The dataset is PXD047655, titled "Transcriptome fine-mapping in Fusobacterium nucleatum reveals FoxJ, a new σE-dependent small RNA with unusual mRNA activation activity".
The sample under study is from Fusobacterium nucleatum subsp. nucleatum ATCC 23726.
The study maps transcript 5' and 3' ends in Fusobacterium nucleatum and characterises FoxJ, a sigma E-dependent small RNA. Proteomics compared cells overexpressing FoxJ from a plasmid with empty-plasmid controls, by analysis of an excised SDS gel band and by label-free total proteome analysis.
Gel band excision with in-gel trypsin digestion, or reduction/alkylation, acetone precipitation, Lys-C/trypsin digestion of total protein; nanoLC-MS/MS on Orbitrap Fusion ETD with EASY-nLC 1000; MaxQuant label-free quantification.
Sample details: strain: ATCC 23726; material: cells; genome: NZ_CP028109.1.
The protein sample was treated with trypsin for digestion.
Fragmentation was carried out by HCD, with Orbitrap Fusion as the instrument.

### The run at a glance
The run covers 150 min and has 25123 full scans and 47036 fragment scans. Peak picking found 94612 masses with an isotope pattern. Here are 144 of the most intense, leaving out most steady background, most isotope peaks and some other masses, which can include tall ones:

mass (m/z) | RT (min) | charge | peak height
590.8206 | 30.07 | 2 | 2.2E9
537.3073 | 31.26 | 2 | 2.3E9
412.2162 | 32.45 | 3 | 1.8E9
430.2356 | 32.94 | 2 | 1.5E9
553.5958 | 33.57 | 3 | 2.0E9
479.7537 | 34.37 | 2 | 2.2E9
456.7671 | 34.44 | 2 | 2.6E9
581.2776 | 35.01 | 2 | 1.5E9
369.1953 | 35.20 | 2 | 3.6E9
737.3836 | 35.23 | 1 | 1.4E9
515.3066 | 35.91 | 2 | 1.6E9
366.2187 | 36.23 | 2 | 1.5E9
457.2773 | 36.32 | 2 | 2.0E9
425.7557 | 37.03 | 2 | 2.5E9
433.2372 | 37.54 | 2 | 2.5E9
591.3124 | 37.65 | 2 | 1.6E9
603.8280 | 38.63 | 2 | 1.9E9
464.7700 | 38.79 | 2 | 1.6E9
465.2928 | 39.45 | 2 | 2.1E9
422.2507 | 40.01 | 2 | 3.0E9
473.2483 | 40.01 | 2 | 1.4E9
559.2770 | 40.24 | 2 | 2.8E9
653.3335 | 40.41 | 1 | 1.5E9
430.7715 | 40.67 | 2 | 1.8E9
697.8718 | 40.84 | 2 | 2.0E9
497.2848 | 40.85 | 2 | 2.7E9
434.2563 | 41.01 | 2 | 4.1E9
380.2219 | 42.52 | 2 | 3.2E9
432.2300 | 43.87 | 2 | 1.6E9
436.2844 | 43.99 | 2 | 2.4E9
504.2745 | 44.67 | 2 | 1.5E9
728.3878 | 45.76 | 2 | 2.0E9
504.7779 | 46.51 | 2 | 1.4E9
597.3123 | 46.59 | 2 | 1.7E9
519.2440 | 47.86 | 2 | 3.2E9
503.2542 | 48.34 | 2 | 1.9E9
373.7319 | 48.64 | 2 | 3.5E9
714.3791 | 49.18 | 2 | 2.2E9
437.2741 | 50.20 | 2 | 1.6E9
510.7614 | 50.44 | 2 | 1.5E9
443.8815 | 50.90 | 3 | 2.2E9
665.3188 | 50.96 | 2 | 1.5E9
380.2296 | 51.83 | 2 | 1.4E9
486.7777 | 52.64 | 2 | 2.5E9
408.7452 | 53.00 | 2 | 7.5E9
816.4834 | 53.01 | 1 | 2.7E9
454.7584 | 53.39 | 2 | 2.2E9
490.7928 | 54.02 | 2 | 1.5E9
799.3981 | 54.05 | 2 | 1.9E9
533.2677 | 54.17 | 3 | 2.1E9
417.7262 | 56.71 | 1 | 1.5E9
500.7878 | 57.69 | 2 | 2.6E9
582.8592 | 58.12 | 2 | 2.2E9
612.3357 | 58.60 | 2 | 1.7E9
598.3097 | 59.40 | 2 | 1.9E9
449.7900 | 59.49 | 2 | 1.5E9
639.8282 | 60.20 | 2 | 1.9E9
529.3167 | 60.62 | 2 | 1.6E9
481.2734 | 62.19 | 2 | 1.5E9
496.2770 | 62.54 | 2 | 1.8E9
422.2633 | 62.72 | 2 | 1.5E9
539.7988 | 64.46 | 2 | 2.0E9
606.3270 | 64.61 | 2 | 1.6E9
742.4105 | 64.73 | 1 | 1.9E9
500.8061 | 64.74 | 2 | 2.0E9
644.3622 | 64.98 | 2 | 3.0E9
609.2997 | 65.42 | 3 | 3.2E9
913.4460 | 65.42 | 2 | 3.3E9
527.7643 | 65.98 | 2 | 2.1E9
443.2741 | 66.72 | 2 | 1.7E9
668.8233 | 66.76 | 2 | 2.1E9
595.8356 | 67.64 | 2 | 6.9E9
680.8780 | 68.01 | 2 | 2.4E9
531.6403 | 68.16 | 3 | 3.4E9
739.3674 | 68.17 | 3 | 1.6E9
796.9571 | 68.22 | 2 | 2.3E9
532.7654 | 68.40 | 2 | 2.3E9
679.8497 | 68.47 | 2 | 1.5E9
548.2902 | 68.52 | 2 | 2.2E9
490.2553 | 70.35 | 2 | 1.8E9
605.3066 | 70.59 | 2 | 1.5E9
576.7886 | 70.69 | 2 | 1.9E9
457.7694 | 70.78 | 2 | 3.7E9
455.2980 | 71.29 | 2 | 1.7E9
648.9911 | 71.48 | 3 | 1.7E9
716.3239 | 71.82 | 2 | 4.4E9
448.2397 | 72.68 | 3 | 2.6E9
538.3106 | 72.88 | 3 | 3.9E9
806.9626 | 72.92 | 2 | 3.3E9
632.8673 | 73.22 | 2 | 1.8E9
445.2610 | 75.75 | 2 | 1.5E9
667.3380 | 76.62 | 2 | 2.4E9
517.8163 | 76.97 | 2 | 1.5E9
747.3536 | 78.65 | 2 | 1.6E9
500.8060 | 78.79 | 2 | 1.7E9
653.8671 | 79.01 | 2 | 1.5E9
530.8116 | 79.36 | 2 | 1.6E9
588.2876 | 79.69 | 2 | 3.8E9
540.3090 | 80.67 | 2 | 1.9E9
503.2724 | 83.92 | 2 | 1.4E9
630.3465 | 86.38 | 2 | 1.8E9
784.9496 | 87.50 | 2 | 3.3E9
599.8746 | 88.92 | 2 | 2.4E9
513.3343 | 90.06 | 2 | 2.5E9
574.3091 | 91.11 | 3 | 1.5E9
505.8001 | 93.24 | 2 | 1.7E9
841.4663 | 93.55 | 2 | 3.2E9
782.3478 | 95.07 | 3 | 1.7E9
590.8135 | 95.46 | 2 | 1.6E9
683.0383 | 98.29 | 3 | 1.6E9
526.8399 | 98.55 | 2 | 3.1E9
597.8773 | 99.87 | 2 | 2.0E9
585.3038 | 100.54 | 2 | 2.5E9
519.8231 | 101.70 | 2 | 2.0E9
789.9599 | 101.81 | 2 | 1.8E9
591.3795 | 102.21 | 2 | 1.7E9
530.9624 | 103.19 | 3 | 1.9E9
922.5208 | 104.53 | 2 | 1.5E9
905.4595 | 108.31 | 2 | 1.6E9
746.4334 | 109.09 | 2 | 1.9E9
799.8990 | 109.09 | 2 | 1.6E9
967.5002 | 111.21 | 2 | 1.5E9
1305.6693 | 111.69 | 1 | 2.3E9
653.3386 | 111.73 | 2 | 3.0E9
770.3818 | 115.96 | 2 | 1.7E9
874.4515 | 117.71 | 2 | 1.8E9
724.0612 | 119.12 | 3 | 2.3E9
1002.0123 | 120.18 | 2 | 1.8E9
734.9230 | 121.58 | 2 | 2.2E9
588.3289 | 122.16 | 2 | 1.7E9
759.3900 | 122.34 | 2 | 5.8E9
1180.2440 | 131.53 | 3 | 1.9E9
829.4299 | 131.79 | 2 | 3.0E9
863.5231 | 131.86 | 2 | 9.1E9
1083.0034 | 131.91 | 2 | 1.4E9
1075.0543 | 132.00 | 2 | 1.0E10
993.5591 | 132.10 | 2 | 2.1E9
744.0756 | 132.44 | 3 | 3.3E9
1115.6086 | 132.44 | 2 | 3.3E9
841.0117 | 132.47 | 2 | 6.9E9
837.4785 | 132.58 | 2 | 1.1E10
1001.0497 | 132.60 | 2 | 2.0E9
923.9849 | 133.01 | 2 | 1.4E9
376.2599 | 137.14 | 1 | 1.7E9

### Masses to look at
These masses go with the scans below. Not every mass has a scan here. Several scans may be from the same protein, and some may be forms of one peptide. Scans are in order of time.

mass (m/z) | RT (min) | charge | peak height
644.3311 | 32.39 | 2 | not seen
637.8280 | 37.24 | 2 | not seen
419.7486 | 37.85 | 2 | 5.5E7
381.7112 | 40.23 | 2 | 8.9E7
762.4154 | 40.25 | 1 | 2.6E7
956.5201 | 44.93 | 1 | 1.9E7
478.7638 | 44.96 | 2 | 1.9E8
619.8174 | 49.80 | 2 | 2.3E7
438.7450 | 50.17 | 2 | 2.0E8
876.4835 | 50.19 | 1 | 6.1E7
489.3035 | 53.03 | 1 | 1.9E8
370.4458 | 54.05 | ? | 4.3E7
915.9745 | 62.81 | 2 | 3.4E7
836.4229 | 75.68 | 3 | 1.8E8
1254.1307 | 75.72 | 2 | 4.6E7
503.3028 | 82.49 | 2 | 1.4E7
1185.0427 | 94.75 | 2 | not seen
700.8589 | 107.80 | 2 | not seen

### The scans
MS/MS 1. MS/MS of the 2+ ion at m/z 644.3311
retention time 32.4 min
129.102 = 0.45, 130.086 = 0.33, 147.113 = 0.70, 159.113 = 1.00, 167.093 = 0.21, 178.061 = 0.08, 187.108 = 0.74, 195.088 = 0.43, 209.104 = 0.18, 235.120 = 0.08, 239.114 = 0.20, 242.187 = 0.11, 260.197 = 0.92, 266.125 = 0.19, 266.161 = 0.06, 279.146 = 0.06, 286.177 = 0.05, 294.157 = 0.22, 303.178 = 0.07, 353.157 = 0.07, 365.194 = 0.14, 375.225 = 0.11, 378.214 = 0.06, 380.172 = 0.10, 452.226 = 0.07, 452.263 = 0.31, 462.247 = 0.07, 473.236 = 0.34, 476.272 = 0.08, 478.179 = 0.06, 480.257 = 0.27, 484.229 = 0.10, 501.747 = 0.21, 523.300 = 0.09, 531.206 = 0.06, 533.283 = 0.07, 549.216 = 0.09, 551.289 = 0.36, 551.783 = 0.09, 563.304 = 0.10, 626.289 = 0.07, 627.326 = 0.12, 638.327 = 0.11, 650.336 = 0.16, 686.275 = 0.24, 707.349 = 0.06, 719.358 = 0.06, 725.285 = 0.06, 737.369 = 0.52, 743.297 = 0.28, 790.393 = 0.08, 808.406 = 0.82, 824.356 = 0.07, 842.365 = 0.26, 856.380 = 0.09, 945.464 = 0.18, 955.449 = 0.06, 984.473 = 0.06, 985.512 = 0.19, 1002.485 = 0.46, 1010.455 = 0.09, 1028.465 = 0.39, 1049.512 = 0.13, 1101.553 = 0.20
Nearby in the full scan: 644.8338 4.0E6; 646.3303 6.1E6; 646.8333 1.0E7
Interpreted peaks: 147.113: y1, 260.197: y2, 375.225: y3, 476.272: y4, 563.304: y5, 650.336: y6, 737.369: y7, 808.406: y8, 945.464: y9, 473.236: y9 2+, 1002.485: y10, 501.747: y10 2+, 1101.553: y11, 187.108: b2, 286.177: b3, 480.257: b5, 551.289: b6, 638.327: b7, 1028.465: b11, 129.102: y1-H2O, 130.086: y1-NH3, 242.187: y2-H2O, 719.358: y7-H2O, 790.393: y8-H2O, 984.473: y10-H2O, 462.247: b5-H2O, 533.283: b6-H2O, 707.349: b8-H2O, 1010.455: b11-H2O, 159.113: a2, 452.263: a5, 523.300: a6, 167.093: int. GH-CO, 195.088: int. GH, 209.104: int. HA, 266.125: int. GHA, 294.157: int. VGH, 353.157: int. GHAS, 365.194: int. VGHA
Candidate peptides: {"SVVGHASSSTDLK": 0.99}
From: Type I site-specific deoxyribonuclease, HsdR family (hsdR, D5RDS3)

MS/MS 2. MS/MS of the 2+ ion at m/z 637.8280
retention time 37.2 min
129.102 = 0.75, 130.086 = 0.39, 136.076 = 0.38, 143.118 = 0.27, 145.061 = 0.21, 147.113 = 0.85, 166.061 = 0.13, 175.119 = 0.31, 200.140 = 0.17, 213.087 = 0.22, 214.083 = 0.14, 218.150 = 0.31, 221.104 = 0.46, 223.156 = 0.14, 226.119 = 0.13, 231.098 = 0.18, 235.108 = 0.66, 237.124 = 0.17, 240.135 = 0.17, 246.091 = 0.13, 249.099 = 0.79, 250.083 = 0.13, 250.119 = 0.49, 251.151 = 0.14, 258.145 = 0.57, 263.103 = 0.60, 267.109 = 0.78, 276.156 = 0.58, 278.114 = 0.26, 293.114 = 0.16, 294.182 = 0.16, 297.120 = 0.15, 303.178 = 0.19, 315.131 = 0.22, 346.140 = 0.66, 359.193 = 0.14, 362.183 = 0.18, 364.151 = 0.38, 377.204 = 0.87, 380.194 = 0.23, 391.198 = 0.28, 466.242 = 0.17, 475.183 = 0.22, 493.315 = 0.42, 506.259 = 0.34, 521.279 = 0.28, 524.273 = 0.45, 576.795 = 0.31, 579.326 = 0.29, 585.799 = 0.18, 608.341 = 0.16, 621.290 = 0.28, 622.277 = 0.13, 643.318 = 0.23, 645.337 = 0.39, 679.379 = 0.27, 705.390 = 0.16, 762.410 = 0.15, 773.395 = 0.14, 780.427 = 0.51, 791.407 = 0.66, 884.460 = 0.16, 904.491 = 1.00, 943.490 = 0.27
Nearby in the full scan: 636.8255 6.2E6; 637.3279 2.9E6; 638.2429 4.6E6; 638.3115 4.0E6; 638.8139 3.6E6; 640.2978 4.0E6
Interpreted peaks: 147.113: y1, 506.259: y6, 643.318: y7, 884.460: y9, 278.114: b2, 391.198: b3, 129.102: y1-H2O, 130.086: y1-NH3, 250.119: a2, 136.076: immonium Y
Candidate peptides: {"NYLIQHSAGSGK": 0.90}
From: Type I site-specific deoxyribonuclease, HsdR family (hsdR, D5RDS3)

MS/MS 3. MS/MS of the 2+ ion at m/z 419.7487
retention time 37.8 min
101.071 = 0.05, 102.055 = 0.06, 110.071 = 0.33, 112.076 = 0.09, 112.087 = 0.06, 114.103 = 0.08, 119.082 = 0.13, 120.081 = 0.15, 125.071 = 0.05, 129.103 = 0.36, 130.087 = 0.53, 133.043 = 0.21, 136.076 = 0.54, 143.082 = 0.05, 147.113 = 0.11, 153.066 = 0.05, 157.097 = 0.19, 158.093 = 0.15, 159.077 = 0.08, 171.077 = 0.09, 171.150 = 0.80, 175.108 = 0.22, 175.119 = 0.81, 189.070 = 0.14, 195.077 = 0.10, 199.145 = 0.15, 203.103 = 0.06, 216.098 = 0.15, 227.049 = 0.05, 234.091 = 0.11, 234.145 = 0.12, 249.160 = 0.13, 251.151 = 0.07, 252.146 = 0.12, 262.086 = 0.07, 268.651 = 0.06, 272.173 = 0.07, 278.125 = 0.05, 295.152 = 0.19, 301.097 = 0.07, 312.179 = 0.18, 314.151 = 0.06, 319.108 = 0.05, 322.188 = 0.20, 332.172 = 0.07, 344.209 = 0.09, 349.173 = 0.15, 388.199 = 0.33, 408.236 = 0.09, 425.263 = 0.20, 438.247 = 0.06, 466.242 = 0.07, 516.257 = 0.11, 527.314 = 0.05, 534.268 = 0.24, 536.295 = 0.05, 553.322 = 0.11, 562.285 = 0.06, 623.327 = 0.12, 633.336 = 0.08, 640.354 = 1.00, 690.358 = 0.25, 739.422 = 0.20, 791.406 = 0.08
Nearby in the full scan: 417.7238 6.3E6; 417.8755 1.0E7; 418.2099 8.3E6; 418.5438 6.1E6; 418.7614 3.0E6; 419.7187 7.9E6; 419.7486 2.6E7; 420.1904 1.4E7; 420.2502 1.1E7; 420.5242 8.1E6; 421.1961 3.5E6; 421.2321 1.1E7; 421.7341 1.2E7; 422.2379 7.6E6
Interpreted peaks: no assignments
Candidate peptides: no confident match

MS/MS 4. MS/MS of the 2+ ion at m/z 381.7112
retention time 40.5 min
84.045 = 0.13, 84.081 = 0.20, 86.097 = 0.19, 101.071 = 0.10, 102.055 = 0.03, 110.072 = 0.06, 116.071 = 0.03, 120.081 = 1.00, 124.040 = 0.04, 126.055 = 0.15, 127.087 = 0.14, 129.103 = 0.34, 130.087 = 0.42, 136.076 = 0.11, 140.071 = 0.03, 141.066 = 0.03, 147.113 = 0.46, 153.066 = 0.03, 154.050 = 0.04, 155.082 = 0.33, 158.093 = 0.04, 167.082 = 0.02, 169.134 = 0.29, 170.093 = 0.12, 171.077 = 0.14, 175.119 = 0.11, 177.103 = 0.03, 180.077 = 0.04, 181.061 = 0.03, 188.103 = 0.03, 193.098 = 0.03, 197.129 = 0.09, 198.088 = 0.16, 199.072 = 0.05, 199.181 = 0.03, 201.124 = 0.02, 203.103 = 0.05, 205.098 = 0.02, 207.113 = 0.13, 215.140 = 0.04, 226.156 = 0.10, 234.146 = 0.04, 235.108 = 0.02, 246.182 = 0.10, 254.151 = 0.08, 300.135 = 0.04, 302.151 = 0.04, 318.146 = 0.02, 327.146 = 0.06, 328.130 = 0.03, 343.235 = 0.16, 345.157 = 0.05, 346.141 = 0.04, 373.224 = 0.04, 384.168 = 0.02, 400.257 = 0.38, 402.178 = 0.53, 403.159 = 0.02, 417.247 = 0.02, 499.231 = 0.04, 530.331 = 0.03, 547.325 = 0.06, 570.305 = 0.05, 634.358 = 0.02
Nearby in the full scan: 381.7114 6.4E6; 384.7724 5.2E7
Interpreted peaks: 147.113: y1, 246.182: y2, 343.235: y3, 400.257: y4, 547.325: y5, 634.358: y6, 129.103: y1-H2O, 130.087: y1-NH3, 198.088: b2-H2O, 199.072: b2-NH3, 345.157: b3-H2O, 346.141: b3-NH3, 402.178: b4-H2O, 403.159: b4-NH3, 499.231: b5-H2O, 101.071: a1, 188.103: a2, 127.087: int. GP-CO, 155.082: int. GP, 169.134: int. PV-CO, 177.103: int. FG-CO, 197.129: int. PV, 205.098: int. FG, 207.113: int. SF-CO, 235.108: int. SF, 254.151: int. GPV, 302.151: int. FGP, 84.045: immonium Q-NH3, 84.081: immonium K-NH3, 120.081: immonium F
Candidate peptides: {"QSFGPVK": 0.99}
From: Malonyl CoA-acyl carrier protein transacylase (fabD, D5RC76)

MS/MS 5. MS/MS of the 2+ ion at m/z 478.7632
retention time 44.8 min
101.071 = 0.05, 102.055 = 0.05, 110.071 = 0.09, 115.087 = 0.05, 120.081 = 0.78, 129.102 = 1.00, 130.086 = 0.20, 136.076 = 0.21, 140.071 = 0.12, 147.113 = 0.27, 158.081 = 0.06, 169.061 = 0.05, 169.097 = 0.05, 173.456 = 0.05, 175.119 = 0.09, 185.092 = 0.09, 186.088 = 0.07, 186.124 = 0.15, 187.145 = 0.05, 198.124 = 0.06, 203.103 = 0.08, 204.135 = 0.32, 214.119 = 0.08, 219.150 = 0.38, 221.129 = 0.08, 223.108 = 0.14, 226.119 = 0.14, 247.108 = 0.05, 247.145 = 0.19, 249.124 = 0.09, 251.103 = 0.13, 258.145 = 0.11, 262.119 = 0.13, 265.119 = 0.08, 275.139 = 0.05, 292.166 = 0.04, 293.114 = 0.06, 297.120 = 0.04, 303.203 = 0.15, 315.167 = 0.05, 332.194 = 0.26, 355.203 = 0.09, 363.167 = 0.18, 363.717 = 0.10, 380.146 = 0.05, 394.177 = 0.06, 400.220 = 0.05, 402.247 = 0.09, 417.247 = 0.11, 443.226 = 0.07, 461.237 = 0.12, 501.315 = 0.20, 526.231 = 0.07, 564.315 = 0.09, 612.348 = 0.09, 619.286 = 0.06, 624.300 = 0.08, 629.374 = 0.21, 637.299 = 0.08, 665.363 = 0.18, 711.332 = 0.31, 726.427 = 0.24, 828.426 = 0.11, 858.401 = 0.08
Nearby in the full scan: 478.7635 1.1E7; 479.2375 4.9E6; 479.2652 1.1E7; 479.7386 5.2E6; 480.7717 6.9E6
Interpreted peaks: 147.113: y1, 204.135: y2, 303.203: y3, 417.247: y4, 564.315: y5, 665.363: y6, 828.426: y7, 292.166: b2, 129.102: y1-H2O, 130.086: y1-NH3, 186.124: y2-H2O, 400.220: y4-NH3, 275.139: b2-NH3, 637.299: b5-NH3, 363.167: int. TFN, 526.231: int. YTFN, 120.081: immonium F, 136.076: immonium Y
Candidate peptides: {"KYTFNVGK": 0.99}
From: Malonyl CoA-acyl carrier protein transacylase (fabD, D5RC76)
Likely also present: VFSYEGQK, 2+, precursor 479.24. Ions: 247.145: b2, 332.194: y3, 461.237: y4, 624.300: y5, 711.332: y6, 858.401: y7

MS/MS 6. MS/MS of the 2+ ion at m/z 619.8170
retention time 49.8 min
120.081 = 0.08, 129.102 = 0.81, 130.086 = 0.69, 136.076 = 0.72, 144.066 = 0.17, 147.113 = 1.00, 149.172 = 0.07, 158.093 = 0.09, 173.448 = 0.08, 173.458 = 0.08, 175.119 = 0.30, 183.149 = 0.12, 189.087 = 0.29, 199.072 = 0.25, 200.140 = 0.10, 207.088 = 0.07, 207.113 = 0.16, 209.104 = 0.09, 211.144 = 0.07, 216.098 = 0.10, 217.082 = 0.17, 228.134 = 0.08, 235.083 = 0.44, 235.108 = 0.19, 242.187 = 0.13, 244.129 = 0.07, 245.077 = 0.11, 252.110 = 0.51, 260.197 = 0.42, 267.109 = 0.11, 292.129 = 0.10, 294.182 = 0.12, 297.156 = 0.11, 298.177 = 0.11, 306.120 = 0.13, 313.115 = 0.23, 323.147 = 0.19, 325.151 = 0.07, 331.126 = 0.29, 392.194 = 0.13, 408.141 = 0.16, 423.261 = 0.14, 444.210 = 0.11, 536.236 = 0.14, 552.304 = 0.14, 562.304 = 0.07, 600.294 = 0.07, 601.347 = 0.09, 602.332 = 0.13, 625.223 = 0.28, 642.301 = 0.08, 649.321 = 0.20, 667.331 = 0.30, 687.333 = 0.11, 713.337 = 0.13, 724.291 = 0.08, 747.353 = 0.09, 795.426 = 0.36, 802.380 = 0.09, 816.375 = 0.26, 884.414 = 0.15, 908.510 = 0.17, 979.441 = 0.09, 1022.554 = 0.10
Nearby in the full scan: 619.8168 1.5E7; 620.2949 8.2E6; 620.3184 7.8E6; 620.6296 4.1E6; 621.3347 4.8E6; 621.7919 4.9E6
Interpreted peaks: 147.113: y1, 260.197: y2, 423.261: y3, 552.304: y4, 667.331: y5, 795.426: y6, 908.510: y7, 1022.554: y8, 562.304: y9 2+, 217.082: b2, 331.126: b3, 444.210: b4, 687.333: b6, 816.375: b7, 979.441: b8, 129.102: y1-H2O, 130.086: y1-NH3, 242.187: y2-H2O, 649.321: y5-H2O, 199.072: b2-H2O, 313.115: b3-H2O, 189.087: a2, 200.140: int. NL-CO, 216.098: int. TN, 228.134: int. NL, 244.129: int. KD, 245.077: int. DE, 408.141: int. DEY, 536.236: int. KDEY, 136.076: immonium Y
Candidate peptides: {"DTNLKDEYIK": 0.99}
From: Uncharacterized protein (HMPREF0397_0737, D5RC02)
Likely also present: NHAYGVAYVHENEDIK, 3+, precursor 620.30. Ions: 252.110: b2, 323.147: b3, 642.301: b6, 713.337: b7, 747.353: y6, 884.414: y7

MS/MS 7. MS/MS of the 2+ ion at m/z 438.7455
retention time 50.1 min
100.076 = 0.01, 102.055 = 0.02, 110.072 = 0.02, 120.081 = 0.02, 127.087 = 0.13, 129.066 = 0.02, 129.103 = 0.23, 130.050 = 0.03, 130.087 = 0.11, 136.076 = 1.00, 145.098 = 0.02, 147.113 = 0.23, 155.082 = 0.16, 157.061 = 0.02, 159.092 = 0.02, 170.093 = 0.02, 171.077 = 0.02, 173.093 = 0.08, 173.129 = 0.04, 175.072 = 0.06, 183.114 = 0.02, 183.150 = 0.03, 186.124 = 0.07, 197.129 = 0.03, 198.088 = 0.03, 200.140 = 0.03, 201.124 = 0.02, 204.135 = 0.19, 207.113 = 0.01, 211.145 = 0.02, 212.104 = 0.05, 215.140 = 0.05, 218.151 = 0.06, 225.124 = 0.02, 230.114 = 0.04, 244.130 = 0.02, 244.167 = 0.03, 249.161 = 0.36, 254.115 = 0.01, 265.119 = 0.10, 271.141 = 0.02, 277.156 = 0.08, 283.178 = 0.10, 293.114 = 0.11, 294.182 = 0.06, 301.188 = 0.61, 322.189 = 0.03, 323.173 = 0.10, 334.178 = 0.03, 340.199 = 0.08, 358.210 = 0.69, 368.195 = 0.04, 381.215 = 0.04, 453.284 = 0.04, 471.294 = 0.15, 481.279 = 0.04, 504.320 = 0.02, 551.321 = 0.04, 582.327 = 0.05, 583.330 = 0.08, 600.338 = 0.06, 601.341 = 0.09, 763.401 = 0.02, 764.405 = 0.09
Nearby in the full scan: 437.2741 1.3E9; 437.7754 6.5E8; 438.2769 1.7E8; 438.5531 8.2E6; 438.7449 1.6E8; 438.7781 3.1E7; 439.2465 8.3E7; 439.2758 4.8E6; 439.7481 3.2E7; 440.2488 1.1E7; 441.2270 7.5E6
Interpreted peaks: 147.113: y1, 204.135: y2, 301.188: y3, 358.210: y4, 471.294: y5, 600.338: y6, 763.401: y7, 277.156: b2, 129.103: y1-H2O, 130.087: y1-NH3, 186.124: y2-H2O, 283.178: y3-H2O, 340.199: y4-H2O, 582.327: y6-H2O, 249.161: a2, 127.087: int. GP-CO, 155.082: int. GP, 212.104: int. GPG, 265.119: int. YE-CO, 293.114: int. YE, 102.055: immonium E, 136.076: immonium Y
Candidate peptides: {"IYEIGPGK": 0.99}
From: Malonyl CoA-acyl carrier protein transacylase (fabD, D5RC76)

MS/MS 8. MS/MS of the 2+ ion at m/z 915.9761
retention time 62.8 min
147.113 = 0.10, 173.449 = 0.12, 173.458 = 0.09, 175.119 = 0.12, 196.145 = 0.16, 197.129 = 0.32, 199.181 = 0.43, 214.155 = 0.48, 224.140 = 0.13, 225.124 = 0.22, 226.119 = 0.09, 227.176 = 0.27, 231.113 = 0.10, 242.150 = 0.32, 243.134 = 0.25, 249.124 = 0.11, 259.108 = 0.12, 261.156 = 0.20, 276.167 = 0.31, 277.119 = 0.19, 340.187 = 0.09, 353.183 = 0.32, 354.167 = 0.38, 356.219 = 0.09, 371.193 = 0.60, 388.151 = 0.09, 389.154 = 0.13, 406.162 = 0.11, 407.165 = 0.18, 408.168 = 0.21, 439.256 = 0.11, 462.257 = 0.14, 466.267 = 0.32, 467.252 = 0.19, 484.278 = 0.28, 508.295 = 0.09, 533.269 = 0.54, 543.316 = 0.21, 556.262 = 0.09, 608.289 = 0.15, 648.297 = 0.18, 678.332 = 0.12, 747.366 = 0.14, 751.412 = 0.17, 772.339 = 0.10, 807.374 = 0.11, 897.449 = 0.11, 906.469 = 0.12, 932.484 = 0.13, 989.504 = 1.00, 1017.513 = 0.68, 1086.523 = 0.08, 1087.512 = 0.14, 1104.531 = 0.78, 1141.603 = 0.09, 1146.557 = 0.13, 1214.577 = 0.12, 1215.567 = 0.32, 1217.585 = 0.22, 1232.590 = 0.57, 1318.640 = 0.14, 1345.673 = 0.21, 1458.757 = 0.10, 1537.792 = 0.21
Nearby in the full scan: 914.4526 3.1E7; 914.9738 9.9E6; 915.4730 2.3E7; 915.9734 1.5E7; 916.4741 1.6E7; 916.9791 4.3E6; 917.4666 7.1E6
Interpreted peaks: 147.113: y1, 462.257: y4, 678.332: y6, 807.374: y7, 1017.513: y9, 1146.557: y10, 1217.585: y11, 1318.640: y12, 227.176: b2, 199.181: a2
Candidate peptides: {"IIANTTAEPLETDSEVK": 0.90}
From: Malonyl CoA-acyl carrier protein transacylase (fabD, D5RC76)
Likely also present: QIELIENGGKVDQETR, 2+, precursor 914.97. Ions: 175.119: y1, 242.150: b2, 276.167: y2, 371.193: b3, 484.278: b4, 533.269: y4, 648.297: y5, 747.366: y6, 932.484: y8, 989.504: y9, 1232.590: y11, 1345.673: y12, 1458.757: y13

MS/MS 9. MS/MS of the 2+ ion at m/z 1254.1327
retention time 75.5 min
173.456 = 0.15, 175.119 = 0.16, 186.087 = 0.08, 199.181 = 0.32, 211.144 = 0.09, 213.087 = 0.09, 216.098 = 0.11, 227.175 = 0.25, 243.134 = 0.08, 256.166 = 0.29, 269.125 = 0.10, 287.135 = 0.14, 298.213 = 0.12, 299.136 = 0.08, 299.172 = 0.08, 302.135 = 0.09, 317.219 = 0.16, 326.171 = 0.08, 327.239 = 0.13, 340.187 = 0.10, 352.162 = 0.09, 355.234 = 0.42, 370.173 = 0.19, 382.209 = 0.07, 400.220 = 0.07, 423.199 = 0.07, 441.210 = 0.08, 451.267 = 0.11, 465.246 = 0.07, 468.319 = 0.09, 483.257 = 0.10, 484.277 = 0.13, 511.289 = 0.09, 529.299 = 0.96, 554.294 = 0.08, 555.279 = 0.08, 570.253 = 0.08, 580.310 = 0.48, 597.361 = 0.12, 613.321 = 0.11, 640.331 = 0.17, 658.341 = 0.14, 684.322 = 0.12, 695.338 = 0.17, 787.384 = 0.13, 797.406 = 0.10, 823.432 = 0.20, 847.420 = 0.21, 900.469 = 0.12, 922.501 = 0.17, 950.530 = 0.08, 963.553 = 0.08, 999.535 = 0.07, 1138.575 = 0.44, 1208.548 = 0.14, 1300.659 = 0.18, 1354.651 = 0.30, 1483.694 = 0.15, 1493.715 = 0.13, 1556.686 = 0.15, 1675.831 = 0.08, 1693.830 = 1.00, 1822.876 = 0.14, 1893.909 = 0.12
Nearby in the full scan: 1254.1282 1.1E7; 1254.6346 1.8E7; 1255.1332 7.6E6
Relative to scan 8, this peptide measures about 676.31 Da heavier. Recurring here: that scan's b2. Shifted by that mass: scan 8's y1 to 823.432 (y6 here), y4 to 1138.575 (y9 here), y6 to 1354.651 (y11 here), y7 to 1483.694 (y12 here), y9 to 1693.830 (y14 here).
Interpreted peaks: 175.119: y1, 451.267: y3, 580.310: y4, 695.338: y5, 823.432: y6, 922.501: y7, 1138.575: y9, 1354.651: y11, 1483.694: y12, 1693.830: y14, 847.420: y14 2+, 1822.876: y15, 1893.909: y16, 227.175: b2, 298.213: b3, 1675.831: y14-H2O, 797.406: b8-NH3, 199.181: a2, 186.087: int. AN, 211.144: int. PL, 216.098: int. NT, 243.134: int. LE, 269.125: int. ANT-H2O, 287.135: int. ANT, 299.172: int. IAN, 302.135: int. TAE, 340.187: int. EPL, 400.220: int. IANT
Candidate peptides: {"IIANTTAEPLETDSEVKDEIYR": 0.99}
From: Malonyl CoA-acyl carrier protein transacylase (fabD, D5RC76)

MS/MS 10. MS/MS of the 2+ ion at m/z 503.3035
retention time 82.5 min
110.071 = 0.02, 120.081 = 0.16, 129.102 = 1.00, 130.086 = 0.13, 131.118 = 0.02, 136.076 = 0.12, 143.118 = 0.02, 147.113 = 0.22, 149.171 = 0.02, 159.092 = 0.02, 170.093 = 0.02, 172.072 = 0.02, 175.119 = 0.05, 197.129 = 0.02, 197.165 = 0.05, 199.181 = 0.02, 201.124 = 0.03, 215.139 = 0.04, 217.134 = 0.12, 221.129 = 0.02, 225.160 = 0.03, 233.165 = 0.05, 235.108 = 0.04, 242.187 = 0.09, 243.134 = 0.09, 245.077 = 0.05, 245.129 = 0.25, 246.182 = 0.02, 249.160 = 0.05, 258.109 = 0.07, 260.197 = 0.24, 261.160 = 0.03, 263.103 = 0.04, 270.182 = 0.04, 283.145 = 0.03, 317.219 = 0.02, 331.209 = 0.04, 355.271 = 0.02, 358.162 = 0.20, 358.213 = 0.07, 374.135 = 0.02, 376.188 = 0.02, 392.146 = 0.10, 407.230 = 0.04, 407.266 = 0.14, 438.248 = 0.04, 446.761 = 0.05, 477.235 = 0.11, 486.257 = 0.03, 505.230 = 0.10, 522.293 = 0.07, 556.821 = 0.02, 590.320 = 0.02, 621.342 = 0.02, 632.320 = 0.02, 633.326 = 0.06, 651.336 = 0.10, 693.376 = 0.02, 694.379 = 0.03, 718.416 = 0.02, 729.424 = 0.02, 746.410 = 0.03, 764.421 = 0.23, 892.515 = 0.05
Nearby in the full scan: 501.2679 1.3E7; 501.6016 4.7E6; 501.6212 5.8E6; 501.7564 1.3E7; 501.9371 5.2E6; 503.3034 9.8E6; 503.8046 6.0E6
Interpreted peaks: 147.113: y1, 260.197: y2, 407.266: y3, 522.293: y4, 651.336: y5, 764.421: y6, 892.515: y7, 446.761: y7 2+, 242.187: b2, 355.271: b3, 746.410: b6, 129.102: y1-H2O, 130.086: y1-NH3, 633.326: y5-H2O, 438.248: y7-NH3 2+, 225.160: b2-NH3, 718.416: a6, 358.162: int. IED, 374.135: int. EDF-H2O, 376.188: int. DFI, 392.146: int. EDF, 486.257: int. KIED, 505.230: int. IEDF, 120.081: immonium F
Candidate peptides: {"IKIEDFIK": 0.99}
From: Uncharacterized protein (HMPREF0397_0737, D5RC02)

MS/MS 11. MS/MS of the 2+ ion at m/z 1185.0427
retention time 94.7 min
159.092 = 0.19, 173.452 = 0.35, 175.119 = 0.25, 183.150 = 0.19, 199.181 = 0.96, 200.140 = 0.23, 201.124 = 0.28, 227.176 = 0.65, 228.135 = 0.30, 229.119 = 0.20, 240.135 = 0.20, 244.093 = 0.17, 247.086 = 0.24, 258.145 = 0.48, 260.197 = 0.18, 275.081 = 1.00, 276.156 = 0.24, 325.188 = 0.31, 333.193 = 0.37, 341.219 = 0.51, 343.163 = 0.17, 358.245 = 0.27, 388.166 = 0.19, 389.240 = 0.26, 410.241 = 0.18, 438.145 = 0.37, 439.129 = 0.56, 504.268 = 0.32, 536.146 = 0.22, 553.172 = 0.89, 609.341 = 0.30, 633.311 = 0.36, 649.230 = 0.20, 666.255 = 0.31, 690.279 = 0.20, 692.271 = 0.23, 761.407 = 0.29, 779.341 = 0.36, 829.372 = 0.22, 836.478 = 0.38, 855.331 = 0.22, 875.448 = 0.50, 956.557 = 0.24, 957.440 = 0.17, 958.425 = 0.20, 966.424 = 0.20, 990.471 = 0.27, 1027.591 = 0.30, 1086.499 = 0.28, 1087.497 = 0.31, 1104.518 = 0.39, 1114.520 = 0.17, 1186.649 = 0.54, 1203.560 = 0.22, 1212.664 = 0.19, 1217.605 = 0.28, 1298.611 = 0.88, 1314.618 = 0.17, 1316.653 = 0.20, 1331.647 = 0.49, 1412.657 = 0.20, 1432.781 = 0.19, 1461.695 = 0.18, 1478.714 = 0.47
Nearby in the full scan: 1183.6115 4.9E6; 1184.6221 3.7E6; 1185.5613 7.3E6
Interpreted peaks: 333.193: y2, 609.341: y4, 1114.520: y9, 1298.611: y11, 1412.657: y12, 159.092: immonium W
Candidate peptides: {"GTESGGSGNPINPSGTMTDYLWK": 0.60, "something unlisted": 0.40}
From: Type I site-specific deoxyribonuclease, HsdR family (hsdR, D5RDS3), if the peptide is right

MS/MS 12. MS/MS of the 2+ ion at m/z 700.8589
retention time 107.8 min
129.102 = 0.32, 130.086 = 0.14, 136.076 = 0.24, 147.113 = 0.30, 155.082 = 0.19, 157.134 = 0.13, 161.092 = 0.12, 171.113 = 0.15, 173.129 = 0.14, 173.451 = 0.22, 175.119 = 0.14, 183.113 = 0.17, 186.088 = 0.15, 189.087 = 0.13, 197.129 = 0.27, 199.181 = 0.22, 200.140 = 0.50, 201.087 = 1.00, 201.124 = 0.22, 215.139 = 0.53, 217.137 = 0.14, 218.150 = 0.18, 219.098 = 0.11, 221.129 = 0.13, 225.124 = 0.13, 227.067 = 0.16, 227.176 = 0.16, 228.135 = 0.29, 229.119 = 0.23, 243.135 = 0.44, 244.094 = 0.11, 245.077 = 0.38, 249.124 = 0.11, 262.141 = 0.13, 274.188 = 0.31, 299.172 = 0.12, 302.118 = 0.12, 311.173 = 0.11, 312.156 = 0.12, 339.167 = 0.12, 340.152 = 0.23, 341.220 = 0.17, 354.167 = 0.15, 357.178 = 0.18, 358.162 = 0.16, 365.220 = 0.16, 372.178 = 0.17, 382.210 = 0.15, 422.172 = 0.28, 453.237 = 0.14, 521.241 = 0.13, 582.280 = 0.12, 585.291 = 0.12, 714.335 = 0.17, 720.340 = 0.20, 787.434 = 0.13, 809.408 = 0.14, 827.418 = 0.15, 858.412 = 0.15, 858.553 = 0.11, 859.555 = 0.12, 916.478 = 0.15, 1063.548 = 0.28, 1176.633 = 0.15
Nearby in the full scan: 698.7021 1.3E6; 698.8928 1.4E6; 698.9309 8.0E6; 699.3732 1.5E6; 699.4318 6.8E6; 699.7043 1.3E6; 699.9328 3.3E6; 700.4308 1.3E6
Interpreted peaks: 219.098: y2, 243.135: b2, 372.178: b3, 714.335: b6, 827.418: b7, 201.087: y2-H2O, 225.124: b2-H2O, 354.167: b3-H2O, 453.237: b4-H2O, 582.280: b5-H2O, 809.408: b7-H2O, 215.139: a2, 339.167: int. ENI-H2O, 340.152: int. EVE-H2O, 357.178: int. ENI, 358.162: int. EVE
Candidate peptides: {"EIEVENIELIEA": 0.75, "something unlisted": 0.25}
From: Malonyl CoA-acyl carrier protein transacylase (fabD, D5RC76), if the peptide is right

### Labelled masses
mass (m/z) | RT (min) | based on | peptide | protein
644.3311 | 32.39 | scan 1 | SVVGHASSSTDLK | hsdR
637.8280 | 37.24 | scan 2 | NYLIQHSAGSGK | hsdR
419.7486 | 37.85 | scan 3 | unknown | -
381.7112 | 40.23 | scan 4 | QSFGPVK | fabD
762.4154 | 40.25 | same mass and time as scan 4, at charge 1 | QSFGPVK | fabD
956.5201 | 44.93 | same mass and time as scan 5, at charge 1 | KYTFNVGK | fabD
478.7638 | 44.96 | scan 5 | KYTFNVGK | fabD
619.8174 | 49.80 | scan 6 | DTNLKDEYIK | Uncharacterized protein (D5RC02)
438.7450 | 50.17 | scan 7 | IYEIGPGK | fabD
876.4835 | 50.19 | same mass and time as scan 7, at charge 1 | IYEIGPGK | fabD
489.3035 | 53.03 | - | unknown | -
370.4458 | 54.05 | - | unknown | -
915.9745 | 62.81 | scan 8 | IIANTTAEPLETDSEVK | fabD
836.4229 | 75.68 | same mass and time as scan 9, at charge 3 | IIANTTAEPLETDSEVKDEIYR | fabD
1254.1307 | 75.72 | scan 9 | IIANTTAEPLETDSEVKDEIYR | fabD
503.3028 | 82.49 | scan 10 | IKIEDFIK | Uncharacterized protein (D5RC02)
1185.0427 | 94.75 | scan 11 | GTESGGSGNPINPSGTMTDYLWK (uncertain) | hsdR, if the peptide is right
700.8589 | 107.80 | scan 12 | EIEVENIELIEA (uncertain) | fabD, if the peptide is right

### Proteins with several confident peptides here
- Scans 1 and 2: 2 peptides of Type I site-specific deoxyribonuclease, HsdR family (hsdR, D5RDS3). These scans cover residues 317-328 and 386-398 of its 993 residues. Scan 11 may belong here too.
- Scans 4, 5, 7, 8 and 9: 5 peptides of Malonyl CoA-acyl carrier protein transacylase (fabD, D5RC76). These scans cover residues 215-222, 225-253 and 269-276 of its 299 residues. Scan 12 may belong here too.
- Scans 6 and 10: 2 peptides of Uncharacterized protein (HMPREF0397_0737, D5RC02). These scans cover residues 379-386 and 462-471 of its 593 residues.